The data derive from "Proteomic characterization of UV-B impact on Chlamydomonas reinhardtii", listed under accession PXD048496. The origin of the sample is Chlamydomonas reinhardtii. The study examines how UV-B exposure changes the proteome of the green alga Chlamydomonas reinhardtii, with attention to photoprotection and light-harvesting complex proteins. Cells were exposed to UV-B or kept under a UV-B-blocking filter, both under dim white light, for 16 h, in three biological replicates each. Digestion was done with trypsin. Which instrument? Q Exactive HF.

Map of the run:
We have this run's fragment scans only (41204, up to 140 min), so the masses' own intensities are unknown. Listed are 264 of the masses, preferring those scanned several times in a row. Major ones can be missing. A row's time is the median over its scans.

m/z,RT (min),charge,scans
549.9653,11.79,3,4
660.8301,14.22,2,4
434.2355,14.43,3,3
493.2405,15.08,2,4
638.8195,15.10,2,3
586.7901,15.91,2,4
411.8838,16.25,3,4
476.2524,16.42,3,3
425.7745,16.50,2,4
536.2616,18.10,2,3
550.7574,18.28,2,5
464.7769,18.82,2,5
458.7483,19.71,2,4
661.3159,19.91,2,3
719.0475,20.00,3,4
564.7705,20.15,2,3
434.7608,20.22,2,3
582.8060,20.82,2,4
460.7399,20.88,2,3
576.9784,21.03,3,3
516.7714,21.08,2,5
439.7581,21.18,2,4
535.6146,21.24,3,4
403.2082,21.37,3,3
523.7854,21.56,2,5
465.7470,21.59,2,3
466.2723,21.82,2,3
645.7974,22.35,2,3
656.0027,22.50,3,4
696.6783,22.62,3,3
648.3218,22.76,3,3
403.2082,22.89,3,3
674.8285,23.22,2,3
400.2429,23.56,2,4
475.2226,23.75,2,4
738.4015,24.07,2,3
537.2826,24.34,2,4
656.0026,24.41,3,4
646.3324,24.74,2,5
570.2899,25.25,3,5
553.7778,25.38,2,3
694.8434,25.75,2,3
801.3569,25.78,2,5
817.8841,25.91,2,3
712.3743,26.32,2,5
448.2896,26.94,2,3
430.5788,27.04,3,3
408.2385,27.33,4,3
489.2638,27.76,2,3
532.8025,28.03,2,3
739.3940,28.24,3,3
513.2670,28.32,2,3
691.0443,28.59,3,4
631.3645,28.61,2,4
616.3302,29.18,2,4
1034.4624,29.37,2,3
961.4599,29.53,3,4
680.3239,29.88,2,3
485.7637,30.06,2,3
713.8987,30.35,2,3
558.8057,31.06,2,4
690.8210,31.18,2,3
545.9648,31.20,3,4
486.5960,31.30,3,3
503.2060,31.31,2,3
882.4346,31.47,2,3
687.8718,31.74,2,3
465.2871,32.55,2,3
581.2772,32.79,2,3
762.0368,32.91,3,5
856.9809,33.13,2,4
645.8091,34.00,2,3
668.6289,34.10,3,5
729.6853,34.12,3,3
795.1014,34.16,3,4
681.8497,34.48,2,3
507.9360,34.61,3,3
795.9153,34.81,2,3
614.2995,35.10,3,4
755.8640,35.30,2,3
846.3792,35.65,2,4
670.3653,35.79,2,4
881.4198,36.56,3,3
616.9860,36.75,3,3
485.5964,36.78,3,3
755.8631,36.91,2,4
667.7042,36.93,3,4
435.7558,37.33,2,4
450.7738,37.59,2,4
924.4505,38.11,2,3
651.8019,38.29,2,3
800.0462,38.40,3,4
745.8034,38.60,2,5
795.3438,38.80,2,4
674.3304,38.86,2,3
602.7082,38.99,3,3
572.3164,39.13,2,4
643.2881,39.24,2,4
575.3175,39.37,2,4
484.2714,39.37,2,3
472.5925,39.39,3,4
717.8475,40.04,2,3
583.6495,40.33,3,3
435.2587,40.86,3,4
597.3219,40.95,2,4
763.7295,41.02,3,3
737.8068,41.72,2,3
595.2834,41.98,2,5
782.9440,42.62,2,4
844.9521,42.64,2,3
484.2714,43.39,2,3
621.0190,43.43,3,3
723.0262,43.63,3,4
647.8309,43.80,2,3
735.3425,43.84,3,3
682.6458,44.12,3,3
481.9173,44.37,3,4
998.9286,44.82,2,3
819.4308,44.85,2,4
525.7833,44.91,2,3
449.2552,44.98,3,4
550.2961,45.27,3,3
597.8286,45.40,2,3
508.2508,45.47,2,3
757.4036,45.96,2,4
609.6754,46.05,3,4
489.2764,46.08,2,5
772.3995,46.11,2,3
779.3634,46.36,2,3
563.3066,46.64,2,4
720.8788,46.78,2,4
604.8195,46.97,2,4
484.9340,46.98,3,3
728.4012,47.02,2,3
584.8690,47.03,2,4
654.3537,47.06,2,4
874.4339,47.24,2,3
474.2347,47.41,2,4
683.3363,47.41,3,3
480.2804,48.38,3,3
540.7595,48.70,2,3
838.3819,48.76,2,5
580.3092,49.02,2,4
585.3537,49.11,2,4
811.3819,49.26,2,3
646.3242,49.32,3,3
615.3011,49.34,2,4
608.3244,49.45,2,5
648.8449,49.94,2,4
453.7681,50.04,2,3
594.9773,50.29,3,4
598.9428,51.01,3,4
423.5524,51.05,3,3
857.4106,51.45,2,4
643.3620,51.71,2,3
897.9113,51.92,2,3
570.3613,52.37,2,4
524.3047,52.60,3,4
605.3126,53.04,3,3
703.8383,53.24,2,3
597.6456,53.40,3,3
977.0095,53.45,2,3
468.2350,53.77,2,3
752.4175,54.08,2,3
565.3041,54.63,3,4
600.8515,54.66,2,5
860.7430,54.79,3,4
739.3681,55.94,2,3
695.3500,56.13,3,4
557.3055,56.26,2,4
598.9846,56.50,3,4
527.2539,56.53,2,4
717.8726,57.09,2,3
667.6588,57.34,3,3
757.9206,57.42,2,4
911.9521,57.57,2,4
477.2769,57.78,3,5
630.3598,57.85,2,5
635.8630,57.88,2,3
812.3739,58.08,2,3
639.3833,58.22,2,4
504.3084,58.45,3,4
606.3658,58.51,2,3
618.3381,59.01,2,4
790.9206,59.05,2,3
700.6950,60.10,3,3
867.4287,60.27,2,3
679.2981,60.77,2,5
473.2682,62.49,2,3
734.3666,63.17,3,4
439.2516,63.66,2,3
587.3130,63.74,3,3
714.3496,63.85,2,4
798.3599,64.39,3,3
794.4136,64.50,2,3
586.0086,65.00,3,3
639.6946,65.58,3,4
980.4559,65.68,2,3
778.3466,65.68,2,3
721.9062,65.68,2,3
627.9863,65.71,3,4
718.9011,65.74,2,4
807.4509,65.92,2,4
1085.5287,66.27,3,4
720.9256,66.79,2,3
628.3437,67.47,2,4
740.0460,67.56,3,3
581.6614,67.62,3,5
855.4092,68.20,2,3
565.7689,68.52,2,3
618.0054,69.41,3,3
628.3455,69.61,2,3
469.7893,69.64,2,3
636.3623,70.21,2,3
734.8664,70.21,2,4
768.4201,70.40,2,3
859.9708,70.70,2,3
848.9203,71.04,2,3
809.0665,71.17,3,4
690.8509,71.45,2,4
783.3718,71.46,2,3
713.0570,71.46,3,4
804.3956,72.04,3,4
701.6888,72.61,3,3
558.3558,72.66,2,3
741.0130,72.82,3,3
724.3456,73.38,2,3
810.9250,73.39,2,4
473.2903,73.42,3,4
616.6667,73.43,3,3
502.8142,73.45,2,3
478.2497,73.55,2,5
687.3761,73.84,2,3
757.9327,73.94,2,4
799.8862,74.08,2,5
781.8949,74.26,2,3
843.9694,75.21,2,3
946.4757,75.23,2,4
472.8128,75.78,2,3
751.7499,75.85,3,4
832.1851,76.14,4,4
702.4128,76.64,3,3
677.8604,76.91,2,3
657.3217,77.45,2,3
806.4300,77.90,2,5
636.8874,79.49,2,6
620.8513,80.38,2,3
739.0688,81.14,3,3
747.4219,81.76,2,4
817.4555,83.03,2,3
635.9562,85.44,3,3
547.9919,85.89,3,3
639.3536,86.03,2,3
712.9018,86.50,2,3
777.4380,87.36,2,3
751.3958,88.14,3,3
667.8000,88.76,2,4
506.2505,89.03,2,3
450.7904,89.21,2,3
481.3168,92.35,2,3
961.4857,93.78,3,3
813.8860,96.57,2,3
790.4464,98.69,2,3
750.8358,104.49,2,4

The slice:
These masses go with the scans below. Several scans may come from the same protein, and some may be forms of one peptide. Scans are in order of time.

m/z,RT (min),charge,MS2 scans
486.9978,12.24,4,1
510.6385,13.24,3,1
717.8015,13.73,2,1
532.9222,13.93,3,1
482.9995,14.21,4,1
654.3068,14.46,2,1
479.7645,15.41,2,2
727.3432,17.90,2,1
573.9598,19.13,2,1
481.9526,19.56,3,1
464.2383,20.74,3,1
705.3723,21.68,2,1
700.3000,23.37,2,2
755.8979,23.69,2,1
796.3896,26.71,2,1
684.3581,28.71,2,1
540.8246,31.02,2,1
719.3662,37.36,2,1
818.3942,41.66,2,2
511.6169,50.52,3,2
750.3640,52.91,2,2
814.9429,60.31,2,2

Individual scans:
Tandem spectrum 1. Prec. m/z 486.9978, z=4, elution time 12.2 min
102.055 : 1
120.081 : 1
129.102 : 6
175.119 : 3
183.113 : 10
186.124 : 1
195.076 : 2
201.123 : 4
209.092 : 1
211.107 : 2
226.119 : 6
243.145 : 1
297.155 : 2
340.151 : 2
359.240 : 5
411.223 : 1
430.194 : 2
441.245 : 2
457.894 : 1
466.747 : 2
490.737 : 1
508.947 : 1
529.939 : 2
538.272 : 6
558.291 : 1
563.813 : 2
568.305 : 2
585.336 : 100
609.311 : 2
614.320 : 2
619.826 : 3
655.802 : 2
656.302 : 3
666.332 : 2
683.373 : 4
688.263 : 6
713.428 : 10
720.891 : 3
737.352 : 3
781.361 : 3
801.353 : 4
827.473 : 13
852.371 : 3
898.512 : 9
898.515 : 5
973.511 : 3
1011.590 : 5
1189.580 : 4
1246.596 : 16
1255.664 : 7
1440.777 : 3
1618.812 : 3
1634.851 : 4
Ion assignments:
a1	102.055
y1	175.119
int. GK	186.124
a2	201.123
b2-H2O	211.107
int. NK	243.145
b3-H2O	340.151
y3	359.240
int. PEAI	411.223
int. GKED	430.194
y8-NH3(2+)	441.245
y14(3+)	529.939
y10(2+)	563.813
y5-NH3	568.305
y5	585.336
y11-NH3(2+)	619.826
y12-H2O(2+)	683.373
y6	713.428
y13(2+)	720.891
y7	827.473
y8	898.512
y9	1011.590
y11	1255.664
y13	1440.777
Proposed peptides:
- EVEM[Oxidation]GKEDLANKPEAIR (prob. 99%)
From: Polyprotein of EF-Ts, chloroplastic (PETs, A8J637)

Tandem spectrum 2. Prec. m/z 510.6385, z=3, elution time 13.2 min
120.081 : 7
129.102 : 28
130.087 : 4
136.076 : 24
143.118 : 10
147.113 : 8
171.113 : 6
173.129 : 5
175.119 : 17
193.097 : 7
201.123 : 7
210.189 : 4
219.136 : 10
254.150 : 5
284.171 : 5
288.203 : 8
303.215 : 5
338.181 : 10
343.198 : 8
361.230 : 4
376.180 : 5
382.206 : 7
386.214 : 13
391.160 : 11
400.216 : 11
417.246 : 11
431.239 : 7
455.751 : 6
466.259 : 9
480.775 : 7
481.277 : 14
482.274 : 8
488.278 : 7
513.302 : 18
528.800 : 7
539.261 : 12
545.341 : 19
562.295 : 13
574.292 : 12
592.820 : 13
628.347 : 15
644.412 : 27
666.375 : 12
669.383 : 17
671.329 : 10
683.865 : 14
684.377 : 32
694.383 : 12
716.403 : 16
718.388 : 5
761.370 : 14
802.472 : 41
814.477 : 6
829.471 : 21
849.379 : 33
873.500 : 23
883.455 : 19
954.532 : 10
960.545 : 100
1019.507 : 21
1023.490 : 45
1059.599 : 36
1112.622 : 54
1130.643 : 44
Ion assignments:
int. VA-CO	143.118
int. VA	171.113
int. TV-CO	173.129
y1	175.119
int. TV	201.123
y2	288.203
int. ATVA	343.198
y3-NH3	400.216
y3	417.246
y9(2+)	480.775
y4	545.341
y5	644.412
b14-H2O(2+)	669.383
y7	802.472
y8	873.500
y9	960.545
y10	1059.599
y11-H2O	1112.622
y11	1130.643
Proposed peptides:
- KATVAVSAGTVKELR (prob. 99%)
From: Polyprotein of EF-Ts, chloroplastic (PETs, A8J637)

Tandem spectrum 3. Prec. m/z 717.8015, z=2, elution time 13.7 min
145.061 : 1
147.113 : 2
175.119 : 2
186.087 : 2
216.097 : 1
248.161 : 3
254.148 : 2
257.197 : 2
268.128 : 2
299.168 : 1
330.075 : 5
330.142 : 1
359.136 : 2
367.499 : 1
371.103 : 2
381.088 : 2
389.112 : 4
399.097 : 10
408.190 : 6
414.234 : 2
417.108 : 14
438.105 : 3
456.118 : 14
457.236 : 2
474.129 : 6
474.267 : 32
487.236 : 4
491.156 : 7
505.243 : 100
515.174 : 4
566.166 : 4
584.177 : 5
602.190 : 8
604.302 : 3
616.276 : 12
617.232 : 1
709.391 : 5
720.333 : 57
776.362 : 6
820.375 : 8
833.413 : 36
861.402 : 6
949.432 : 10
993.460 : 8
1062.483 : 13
Ion assignments:
int. GS	145.061
y1	147.113
int. GQ	186.087
int. SQ	216.097
y2	248.161
b3	330.075
int. GSGQ	330.142
int. PC[Carbamidomethyl]T	359.136
a4	389.112
b4-H2O	399.097
y3	408.190
b4	417.108
b5-H2O	456.118
b5	474.129
y4-H2O	487.236
y4	505.243
b6-H2O	584.177
b6	602.190
y5-NH3	616.276
y6	720.333
y7	833.413
Proposed peptides:
- C[Pyro-carbamidomethyl]EGSGQISQPC[Carbamidomethyl]TK (prob. 70%)
From: Chloroplast DnaJ-like protein 1 (CDJ1, Q66YD3), if the peptide is right

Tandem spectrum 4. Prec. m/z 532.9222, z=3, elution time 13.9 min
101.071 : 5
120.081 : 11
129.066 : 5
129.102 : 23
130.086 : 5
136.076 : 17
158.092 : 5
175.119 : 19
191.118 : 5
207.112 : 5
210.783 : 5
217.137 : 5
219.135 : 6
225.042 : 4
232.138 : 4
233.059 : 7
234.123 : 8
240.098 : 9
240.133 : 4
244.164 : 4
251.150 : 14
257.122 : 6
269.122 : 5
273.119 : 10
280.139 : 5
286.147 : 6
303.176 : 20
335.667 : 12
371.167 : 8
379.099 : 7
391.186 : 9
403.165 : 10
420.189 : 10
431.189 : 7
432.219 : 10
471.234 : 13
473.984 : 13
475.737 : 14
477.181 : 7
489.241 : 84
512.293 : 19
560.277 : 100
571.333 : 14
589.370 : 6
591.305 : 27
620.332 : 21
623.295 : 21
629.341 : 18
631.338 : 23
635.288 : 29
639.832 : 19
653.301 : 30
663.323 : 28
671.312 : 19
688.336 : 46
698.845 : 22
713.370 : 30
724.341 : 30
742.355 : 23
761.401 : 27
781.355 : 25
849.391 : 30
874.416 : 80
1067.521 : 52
Ion assignments:
imm Q	101.071
int. AG	129.066
y1-NH3	158.092
y1	175.119
y2	232.138
b2	251.150
int. QQ	257.122
y3-NH3	286.147
y3	303.176
y7-H2O(2+)	335.667
b7(2+)	391.186
y4	432.219
y5-H2O	471.234
y5	489.241
y6	560.277
b5-H2O	635.288
b5	653.301
y7-NH3	671.312
y7	688.336
b6	724.341
b7	781.355
Proposed peptides:
- LHWDTAGQQAGEAGR (prob. 99%)
From: SnoaL-like domain-containing protein (CHLRE_03g143947v5, A8J384)

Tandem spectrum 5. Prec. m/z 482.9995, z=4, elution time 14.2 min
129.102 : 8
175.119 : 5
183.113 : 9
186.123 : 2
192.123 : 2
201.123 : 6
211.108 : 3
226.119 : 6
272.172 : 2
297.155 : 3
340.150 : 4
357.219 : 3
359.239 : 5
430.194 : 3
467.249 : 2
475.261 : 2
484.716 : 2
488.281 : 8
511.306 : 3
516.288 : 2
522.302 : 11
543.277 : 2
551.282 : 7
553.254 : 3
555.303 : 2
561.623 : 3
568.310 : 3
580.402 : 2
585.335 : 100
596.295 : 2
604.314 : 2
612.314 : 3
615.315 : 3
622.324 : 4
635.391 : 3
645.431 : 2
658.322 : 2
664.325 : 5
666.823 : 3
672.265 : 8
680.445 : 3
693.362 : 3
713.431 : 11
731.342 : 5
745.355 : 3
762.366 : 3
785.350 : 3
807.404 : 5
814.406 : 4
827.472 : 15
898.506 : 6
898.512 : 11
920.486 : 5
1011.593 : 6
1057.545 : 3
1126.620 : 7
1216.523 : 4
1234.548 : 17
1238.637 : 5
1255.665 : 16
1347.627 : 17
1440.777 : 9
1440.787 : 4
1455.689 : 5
Relative to scan 1, this peptide measures about 15.99 Da lighter. The peaks in common include that scan's y3, y5, y6, y7, y8, y9, y11 and y13.
Ion assignments:
y1	175.119
int. GK	186.123
a2	201.123
b2-H2O	211.108
b3-H2O	340.150
y6(2+)	357.219
y3	359.239
int. GKED	430.194
y4	488.281
y10-NH3(2+)	555.303
y5-NH3	568.310
y5	585.335
y6	713.431
b7-H2O	785.350
y7	827.472
y8	898.512
y9	1011.593
y10	1126.620
y11-NH3	1238.637
y11	1255.665
y13	1440.777
Proposed peptides:
- EVEMGKEDLANKPEAIR (prob. 99%)
From: Polyprotein of EF-Ts, chloroplastic (PETs, A8J637)
Apparently also in the isolation window: IM[Oxidation]QHLNAAFEGAK, 3+, precursor 482.58. Ions: y5 551.282, y6 622.324, y8 807.404, y9 920.486, y10 1057.545

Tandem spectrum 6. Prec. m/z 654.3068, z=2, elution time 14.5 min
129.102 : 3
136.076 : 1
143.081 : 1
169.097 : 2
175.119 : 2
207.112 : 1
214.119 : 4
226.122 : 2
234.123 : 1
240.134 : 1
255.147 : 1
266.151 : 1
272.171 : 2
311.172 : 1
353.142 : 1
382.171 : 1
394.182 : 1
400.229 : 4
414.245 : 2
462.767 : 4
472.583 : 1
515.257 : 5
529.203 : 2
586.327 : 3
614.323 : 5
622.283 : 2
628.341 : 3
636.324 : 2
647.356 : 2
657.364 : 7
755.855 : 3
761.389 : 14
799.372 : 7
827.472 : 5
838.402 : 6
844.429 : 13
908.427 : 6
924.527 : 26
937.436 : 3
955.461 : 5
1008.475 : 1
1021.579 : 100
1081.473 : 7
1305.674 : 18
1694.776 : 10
Ion assignments:
y1	175.119
y2-NH3	255.147
y2	272.171
b4-H2O	382.171
y3	400.229
y4	515.257
b5-H2O	529.203
y5	614.323
y6	761.389
y7-CH4SO	844.429
y7	908.427
Proposed peptides:
- EAAQM[Oxidation]FVDQPR (prob. 90%)
From: UBC core domain-containing protein (CHLRE_08g370850v5, A0A2K3DH96)

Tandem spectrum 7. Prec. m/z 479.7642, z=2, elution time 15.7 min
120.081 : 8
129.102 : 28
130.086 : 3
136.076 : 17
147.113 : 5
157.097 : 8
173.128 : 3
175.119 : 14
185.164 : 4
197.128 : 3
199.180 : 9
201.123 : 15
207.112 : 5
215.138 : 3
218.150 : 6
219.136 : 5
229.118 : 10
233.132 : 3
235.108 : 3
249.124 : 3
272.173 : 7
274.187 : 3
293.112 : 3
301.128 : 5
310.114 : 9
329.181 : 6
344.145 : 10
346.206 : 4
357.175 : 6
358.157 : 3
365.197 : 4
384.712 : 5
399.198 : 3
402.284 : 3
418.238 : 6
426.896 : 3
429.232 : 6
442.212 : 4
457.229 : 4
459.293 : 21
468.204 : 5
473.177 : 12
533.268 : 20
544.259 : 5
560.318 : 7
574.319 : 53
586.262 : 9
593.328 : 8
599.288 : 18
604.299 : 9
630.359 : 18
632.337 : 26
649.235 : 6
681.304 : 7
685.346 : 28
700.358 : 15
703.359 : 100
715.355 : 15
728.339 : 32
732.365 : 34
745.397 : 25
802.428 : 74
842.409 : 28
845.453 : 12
Ion assignments:
y1-H2O	129.102
y1-NH3	130.086
y1	147.113
a2	199.180
y2-NH3	201.123
y2	218.150
y3-NH3	329.181
y3	346.206
y5	604.299
y6	732.365
y7	845.453
Proposed peptides:
- ILQEEQAK (prob. 85%)
From: NF-kappa-B inhibitor-like protein 1 (CHLRE_03g159851v5, A0A2K3DWB5)

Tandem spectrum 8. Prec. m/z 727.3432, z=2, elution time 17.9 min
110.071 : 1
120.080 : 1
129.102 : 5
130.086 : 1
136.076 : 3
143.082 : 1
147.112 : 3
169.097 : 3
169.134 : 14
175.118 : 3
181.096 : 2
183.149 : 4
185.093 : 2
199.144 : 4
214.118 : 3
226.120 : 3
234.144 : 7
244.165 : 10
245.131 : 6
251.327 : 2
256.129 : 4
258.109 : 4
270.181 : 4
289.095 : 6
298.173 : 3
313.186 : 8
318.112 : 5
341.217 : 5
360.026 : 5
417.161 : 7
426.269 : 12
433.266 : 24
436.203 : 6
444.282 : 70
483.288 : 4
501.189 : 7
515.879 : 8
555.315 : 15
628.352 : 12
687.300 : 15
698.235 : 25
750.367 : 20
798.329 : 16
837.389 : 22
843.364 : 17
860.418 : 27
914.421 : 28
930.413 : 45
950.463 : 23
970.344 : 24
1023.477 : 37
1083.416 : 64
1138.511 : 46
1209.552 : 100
Ion assignments:
y1-H2O	129.102
y1-NH3	130.086
imm Y	136.076
y1	147.112
int. QP	226.120
y2	234.144
b2	245.131
int. C[Carbamidomethyl]Q	289.095
int. PLS	298.173
int. MAD	318.112
y4-H2O	426.269
y4	444.282
y5-NH3	555.315
y7	860.418
y8	1023.477
y9	1138.511
y10	1209.552
Proposed peptides:
- IMADYC[Carbamidomethyl]QQPLSK (prob. 99%)
From: ATP-dependent Clp protease proteolytic subunit (CHLRE_12g500950v5, A8IJ60)

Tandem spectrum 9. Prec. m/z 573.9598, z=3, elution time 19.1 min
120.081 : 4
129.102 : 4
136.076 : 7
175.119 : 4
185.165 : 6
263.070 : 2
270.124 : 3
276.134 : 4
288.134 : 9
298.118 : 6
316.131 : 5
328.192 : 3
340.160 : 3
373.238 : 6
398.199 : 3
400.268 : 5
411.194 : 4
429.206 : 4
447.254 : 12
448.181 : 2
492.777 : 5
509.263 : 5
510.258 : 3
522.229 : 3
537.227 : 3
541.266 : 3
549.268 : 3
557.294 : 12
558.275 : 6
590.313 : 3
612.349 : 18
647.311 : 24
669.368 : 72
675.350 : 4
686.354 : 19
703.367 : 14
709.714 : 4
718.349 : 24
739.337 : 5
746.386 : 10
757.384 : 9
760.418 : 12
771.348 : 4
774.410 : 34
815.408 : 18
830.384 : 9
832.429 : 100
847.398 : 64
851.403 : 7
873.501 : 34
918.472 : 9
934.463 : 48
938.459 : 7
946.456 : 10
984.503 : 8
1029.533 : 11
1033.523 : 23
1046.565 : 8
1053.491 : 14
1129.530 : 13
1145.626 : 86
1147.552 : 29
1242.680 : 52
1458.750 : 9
Ion assignments:
imm F	120.081
y1-H2O	129.102
b4-H2O	411.194
b4	429.206
y4	447.254
int. ANDF	448.181
y5-H2O	557.294
b5-H2O	558.275
b6	647.311
y6-NH3	686.354
y6	703.367
b7	718.349
y7-NH3	757.384
y7	774.410
b8	847.398
b9	946.456
y9-H2O	984.503
Proposed peptides:
- KANDFAAEVAQQTQAK (prob. 90%)
From: Polyprotein of EF-Ts, chloroplastic (PETs, A8J637)

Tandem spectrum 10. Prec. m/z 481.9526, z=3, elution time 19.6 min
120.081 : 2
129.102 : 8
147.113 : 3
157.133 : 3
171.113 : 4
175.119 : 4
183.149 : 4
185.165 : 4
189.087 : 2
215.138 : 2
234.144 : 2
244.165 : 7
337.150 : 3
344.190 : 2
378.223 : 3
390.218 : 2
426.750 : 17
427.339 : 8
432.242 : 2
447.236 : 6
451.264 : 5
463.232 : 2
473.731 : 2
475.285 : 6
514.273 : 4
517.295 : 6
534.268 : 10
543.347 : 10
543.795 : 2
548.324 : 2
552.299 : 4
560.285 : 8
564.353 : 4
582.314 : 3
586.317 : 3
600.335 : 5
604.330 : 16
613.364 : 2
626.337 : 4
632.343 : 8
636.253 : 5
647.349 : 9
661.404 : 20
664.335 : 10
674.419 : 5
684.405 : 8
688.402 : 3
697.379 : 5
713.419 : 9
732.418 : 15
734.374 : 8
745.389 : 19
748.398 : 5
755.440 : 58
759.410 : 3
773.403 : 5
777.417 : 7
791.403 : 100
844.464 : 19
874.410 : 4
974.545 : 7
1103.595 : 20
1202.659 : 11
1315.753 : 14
Ion assignments:
y1-H2O	129.102
y1	147.113
y2	234.144
y3-H2O	344.190
y4	475.285
y9-NH3(2+)	543.795
y9(2+)	552.299
b5-NH3	582.314
y5-H2O	586.317
y5	604.330
y6	732.418
y8	974.545
y9	1103.595
y10	1202.659
y11	1315.753
Proposed peptides:
- KLVEELKELQSK (prob. 99%)
From: Chloroplast DnaJ-like protein 1 (CDJ1, Q66YD3)

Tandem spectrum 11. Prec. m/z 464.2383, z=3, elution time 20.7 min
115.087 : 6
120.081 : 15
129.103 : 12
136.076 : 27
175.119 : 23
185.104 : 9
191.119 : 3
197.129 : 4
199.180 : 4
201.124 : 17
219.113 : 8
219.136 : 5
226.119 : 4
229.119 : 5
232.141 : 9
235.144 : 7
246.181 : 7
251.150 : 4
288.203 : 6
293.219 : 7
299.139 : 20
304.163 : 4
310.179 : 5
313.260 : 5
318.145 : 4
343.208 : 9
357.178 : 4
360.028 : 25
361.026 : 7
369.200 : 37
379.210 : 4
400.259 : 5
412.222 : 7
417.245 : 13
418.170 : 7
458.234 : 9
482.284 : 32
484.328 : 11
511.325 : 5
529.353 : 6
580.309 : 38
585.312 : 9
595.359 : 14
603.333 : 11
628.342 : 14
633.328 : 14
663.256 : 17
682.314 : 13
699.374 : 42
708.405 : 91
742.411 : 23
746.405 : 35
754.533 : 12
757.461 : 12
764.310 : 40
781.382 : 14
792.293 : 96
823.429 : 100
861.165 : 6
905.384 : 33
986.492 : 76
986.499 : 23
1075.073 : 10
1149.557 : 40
Ion assignments:
a2	115.087
imm Y	136.076
y1	175.119
y2	304.163
y6(2+)	412.222
y3	417.245
parent-H2O(3+)	458.234
y4	580.309
y5	708.405
y6	823.429
y7	986.492
y8	1149.557
Proposed peptides:
- AAVYYDKYIER (prob. 99%)
From: Chloroplast Flu-like protein long form (CHLRE_10g460050v5, Q64FN8)

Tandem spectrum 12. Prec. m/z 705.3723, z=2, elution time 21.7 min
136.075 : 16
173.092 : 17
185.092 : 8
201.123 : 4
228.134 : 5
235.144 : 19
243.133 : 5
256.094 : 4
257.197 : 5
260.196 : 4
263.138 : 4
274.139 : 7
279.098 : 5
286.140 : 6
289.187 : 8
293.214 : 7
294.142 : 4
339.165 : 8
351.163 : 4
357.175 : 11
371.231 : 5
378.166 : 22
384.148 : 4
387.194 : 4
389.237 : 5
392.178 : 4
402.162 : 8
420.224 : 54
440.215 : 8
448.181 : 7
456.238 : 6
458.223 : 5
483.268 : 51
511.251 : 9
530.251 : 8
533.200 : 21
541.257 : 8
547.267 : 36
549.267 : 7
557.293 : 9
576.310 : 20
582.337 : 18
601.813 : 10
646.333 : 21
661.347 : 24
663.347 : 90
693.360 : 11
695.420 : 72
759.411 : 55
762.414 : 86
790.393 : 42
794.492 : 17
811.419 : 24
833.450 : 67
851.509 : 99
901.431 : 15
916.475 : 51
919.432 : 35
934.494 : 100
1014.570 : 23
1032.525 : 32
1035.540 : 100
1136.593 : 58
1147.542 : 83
Ion assignments:
b2	173.092
b3	274.139
b4-H2O	357.175
y3	420.224
b5-H2O	458.223
y5	576.310
y13-NH3(2+)	646.333
y6	663.347
y7	762.414
y8	833.450
y9	934.494
y10	1035.540
y11	1136.593
Proposed peptides:
- TATTTTAVSGVWSK (prob. 90%)
From: Pherophorin domain-containing protein (CHLRE_09g396100v5, A0A2K3DD77)

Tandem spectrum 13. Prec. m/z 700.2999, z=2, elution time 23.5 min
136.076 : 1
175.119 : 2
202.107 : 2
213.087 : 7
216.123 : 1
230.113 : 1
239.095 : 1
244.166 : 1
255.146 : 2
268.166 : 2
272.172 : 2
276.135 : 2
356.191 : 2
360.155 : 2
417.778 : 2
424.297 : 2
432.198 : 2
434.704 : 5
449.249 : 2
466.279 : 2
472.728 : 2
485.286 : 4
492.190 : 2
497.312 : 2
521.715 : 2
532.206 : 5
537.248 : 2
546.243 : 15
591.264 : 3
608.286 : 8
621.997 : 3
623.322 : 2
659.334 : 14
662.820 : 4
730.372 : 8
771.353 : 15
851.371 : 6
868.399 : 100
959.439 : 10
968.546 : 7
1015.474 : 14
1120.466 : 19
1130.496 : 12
Ion assignments:
imm Y	136.076
y1	175.119
int. DP	213.087
int. PDF	360.155
y7(2+)	434.704
b5	532.206
y4	537.248
y5-NH3	591.264
y5	608.286
y6	771.353
y7-NH3	851.371
y7	868.399
y8	1015.474
y9	1130.496
Proposed peptides:
- GDPDFPYATC[Carbamidomethyl]TR (prob. 99%)
From: Pherophorin domain-containing protein (CHLRE_05g238687v5, A0A2K3DT09)

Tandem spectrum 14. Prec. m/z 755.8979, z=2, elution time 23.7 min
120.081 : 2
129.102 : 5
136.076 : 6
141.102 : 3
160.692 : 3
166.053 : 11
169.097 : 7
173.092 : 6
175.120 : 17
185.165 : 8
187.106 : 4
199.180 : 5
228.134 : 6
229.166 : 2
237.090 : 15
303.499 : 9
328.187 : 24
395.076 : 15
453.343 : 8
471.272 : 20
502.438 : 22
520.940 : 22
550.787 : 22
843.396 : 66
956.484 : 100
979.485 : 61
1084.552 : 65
Ion assignments:
y1	175.120
a2	185.165
int. VQ	228.134
b3	328.187
y4	471.272
y7	843.396
y8	956.484
y9	1084.552
Proposed peptides:
- LVDVQLDEQPQAR (prob. 99%)
From: type II protein arginine methyltransferase (CHLRE_02g096400v5, A0A2K3E1Z0)

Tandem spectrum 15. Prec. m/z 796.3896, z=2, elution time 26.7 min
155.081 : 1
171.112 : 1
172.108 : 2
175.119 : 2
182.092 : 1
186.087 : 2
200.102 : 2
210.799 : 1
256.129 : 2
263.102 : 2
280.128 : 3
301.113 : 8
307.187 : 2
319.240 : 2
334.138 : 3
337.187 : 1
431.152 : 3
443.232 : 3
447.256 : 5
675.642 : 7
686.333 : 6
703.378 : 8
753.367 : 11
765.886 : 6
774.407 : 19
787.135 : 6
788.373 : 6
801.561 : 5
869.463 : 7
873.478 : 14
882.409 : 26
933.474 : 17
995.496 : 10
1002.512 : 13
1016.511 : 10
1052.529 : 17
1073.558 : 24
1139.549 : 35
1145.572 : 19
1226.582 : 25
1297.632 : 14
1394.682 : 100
Relative to scan 9, this peptide measures about 128.09 Da lighter. Recurring here: that scan's y4, y6 and y7. Shifted by that mass: scan 9's b4 to 301.113 (b3 here).
Ion assignments:
b2	186.087
b3	301.113
int. DFA	334.138
b4-NH3	431.152
y4	447.256
y6	703.378
y7	774.407
y8	873.478
y9	1002.512
y10	1073.558
Proposed peptides:
- ANDFAAEVAQQTQAK (prob. 99%)
From: Polyprotein of EF-Ts, chloroplastic (PETs, A8J637)
Apparently also in the isolation window: QAPASSGIEFYGPNR, 2+, precursor 797.39. Ions: y1 175.119, b2 200.102, y6 753.367, y7 882.409, y8 995.496, y10 1139.549, y11 1226.582

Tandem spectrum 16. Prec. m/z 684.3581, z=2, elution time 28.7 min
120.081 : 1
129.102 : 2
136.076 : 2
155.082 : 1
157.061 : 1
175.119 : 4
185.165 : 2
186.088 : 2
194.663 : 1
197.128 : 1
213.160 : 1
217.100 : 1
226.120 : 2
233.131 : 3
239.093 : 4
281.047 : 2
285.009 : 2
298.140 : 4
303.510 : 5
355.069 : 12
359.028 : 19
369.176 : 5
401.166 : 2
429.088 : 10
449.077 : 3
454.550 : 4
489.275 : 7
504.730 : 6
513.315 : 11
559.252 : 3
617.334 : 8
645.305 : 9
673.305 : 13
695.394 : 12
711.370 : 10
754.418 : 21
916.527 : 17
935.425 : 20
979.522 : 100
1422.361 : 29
Ion assignments: -
Proposed peptides: no peptide assigned

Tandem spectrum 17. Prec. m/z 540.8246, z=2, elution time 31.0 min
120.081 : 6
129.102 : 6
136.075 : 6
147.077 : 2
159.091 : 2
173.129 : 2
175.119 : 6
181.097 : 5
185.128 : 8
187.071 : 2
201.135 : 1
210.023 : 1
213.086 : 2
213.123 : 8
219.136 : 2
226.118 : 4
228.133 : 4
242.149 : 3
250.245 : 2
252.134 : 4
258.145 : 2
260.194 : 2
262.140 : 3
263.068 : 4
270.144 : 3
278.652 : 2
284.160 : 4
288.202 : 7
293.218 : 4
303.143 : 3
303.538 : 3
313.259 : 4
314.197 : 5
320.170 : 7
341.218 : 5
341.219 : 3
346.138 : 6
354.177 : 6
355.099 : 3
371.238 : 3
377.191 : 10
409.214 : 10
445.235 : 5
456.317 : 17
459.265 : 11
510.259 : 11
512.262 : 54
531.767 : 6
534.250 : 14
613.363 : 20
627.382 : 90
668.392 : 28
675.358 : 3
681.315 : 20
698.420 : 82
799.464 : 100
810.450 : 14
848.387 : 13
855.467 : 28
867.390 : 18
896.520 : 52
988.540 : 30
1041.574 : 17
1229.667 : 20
Ion assignments:
y1	175.119
b2	185.128
int. APT-H2O	252.134
int. APT	270.144
y2	288.202
y5(2+)	314.197
y5	627.382
y6	698.420
y7	799.464
y8	896.520
Proposed peptides:
- LAPTAPLEIR (prob. 99%)
From: SnoaL-like domain-containing protein (CHLRE_03g143947v5, A8J384)

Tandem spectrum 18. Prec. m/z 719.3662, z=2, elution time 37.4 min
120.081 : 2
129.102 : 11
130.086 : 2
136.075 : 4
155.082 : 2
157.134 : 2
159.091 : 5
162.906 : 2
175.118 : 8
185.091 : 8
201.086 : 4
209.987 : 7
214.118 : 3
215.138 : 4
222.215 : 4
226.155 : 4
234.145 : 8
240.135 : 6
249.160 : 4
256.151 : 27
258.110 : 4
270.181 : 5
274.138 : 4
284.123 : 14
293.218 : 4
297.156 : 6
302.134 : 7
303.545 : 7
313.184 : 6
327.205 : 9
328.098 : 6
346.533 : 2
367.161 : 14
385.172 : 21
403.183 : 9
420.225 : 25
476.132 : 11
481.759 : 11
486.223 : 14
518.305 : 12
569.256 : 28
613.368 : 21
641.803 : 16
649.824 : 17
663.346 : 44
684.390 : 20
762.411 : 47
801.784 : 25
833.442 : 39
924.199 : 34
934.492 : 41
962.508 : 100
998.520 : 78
Compared with scan 12, the neutral mass is about 27.99 Da heavier. Shared peaks include scan 12's y3, y6, y7, y8 and y9. Moved by the same mass: scan 12's b2 to 201.086, b3 to 302.134.
Ion assignments:
y1-H2O	129.102
y1-NH3	130.086
imm W	159.091
b2	201.086
y2	234.145
a3	274.138
b3-H2O	284.123
b3	302.134
b4-H2O	385.172
b4	403.183
y3	420.225
b5-H2O	486.223
y6	663.346
y7	762.411
y8	833.442
y9	934.492
Proposed peptides:
- [Formyl]-TATTTTAVSGVWSK (prob. 90%)
From: Pherophorin domain-containing protein (CHLRE_09g396100v5, A0A2K3DD77)

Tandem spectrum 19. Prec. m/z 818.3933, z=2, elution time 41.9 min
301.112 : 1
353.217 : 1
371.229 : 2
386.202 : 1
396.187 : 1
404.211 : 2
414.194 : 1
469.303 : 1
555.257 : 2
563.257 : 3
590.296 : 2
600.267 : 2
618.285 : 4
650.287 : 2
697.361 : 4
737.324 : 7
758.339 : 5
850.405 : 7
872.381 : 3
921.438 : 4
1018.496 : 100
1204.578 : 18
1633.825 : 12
Ion assignments:
b4-H2O	301.112
y3-NH3	386.202
b5-H2O	414.194
y4	563.257
b6-H2O	600.267
b6	618.285
y5	650.287
y6	737.324
y7	850.405
y8	921.438
y9	1018.496
y10	1204.578
Proposed peptides:
- GSSSLWPALSSC[Carbamidomethyl]QQK (prob. 99%)
From: Pherophorin domain-containing protein (CHLRE_09g396100v5, A0A2K3DD77)

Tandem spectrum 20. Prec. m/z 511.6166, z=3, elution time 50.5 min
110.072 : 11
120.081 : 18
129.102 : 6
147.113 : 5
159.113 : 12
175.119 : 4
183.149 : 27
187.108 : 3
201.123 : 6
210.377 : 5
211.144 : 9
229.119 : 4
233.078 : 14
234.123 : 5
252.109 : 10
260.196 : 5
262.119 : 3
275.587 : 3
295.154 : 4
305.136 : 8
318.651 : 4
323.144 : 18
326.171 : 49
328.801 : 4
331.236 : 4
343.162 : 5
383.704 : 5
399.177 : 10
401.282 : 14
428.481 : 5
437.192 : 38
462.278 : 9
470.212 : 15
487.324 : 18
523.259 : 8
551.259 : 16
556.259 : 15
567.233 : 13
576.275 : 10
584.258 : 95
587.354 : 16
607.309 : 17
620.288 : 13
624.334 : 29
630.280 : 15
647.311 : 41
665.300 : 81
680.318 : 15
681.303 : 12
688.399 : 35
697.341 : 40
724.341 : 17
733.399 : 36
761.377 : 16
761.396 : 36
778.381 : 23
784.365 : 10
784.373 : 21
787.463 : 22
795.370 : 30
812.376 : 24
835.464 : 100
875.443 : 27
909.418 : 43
Ion assignments:
imm F	120.081
y1-H2O	129.102
y1	147.113
y2	260.196
y3	331.236
b5	576.275
b6-NH3	630.280
b6	647.311
y7	787.463
b8	875.443
Proposed peptides:
- KFDQGAVEDLVALK (prob. 90%)
From: Armadillo-like repeats domain-containing protein (CHLRE_09g402950v5, A0A2K3DCP5)

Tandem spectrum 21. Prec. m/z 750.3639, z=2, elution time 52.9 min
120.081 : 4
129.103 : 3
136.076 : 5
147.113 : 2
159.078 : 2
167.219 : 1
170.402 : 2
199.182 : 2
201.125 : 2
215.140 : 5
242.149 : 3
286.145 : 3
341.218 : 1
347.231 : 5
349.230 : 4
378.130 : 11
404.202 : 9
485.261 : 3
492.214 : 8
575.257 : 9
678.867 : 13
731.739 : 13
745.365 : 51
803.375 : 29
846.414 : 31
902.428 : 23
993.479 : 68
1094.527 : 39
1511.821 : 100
Ion assignments:
imm F	120.081
imm Y	136.076
a2	215.140
y6	745.365
y7	846.414
y8	993.479
b9	1094.527
Proposed peptides:
- ELYTFTPELC[Carbamidomethyl]AR (prob. 90%)
From: Pherophorin domain-containing protein (CHLRE_05g238687v5, A0A2K3DT09)

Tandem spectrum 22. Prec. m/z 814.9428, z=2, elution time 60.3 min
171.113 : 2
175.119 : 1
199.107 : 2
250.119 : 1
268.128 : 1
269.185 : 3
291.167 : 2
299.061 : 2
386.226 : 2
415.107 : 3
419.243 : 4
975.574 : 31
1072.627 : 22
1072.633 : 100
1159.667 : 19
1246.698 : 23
Ion assignments:
int. PT-CO	171.113
y1	175.119
int. PT	199.107
y3	419.243
y8	975.574
y9	1072.627
y10	1159.667
y11	1246.698
Proposed peptides:
- [Acetyl]-AAPTSSPPALFKPFR (prob. 90%)
From: Small-subunit processome Utp21 domain-containing protein (CHLRE_10g466250v5, A0A2K3DCA0)

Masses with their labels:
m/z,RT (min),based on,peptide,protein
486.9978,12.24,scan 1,EVEM[Oxidation]GKEDLANKPEAIR,PETs
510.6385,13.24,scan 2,KATVAVSAGTVKELR,PETs
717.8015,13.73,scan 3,C[Pyro-carbamidomethyl]EGSGQISQPC[Carbamidomethyl]TK (uncertain),"CDJ1, if the peptide is right"
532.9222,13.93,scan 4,LHWDTAGQQAGEAGR,SnoaL-like domain-containing protein (A8J384)
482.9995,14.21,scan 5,EVEMGKEDLANKPEAIR,PETs
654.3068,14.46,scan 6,EAAQM[Oxidation]FVDQPR,UBC core domain-containing protein (A0A2K3DH96)
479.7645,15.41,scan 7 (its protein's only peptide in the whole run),ILQEEQAK,NF-kappa-B inhibitor-like protein 1 (A0A2K3DWB5) (rests on one peptide)
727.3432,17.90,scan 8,IMADYC[Carbamidomethyl]QQPLSK,ATP-dependent Clp protease proteolytic subunit (A8IJ60)
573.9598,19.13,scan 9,KANDFAAEVAQQTQAK,PETs
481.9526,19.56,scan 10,KLVEELKELQSK,CDJ1
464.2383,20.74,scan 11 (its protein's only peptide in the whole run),AAVYYDKYIER,Chloroplast Flu-like protein long form (Q64FN8) (rests on one peptide)
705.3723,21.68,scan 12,TATTTTAVSGVWSK,Pherophorin domain-containing protein (A0A2K3DD77)
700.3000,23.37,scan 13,GDPDFPYATC[Carbamidomethyl]TR,Pherophorin domain-containing protein (A0A2K3DT09)
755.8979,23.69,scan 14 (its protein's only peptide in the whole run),LVDVQLDEQPQAR,type II protein arginine methyltransferase (A0A2K3E1Z0) (rests on one peptide)
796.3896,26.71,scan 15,ANDFAAEVAQQTQAK,PETs
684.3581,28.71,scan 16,unknown,-
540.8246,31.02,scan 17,LAPTAPLEIR,SnoaL-like domain-containing protein (A8J384)
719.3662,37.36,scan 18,[Formyl]-TATTTTAVSGVWSK,Pherophorin domain-containing protein (A0A2K3DD77)
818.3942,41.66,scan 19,GSSSLWPALSSC[Carbamidomethyl]QQK,Pherophorin domain-containing protein (A0A2K3DD77)
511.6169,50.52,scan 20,KFDQGAVEDLVALK,Armadillo-like repeats domain-containing protein (A0A2K3DCP5)
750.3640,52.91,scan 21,ELYTFTPELC[Carbamidomethyl]AR,Pherophorin domain-containing protein (A0A2K3DT09)
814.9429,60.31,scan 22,[Acetyl]-AAPTSSPPALFKPFR,Small-subunit processome Utp21 domain-containing protein (A0A2K3DCA0)

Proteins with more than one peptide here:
- Scans 1, 2, 5, 9 and 15: 4 peptides of Polyprotein of EF-Ts, chloroplastic (PETs, A8J637). These scans cover residues 681-697, 759-774 and 793-807 of its 1013 residues.
- Scans 4 and 17: 2 peptides of SnoaL-like domain-containing protein (CHLRE_03g143947v5, A8J384). These scans cover residues 252-261 and 265-279 of its 308 residues.
- Scans 12, 18 and 19: 2 peptides of Pherophorin domain-containing protein (CHLRE_09g396100v5, A0A2K3DD77). These scans cover residues 18-32 and 95-108 of its 175 residues.
- Scans 13 and 21: 2 peptides of Pherophorin domain-containing protein (CHLRE_05g238687v5, A0A2K3DT09). These scans cover residues 35-46 and 257-268 of its 768 residues.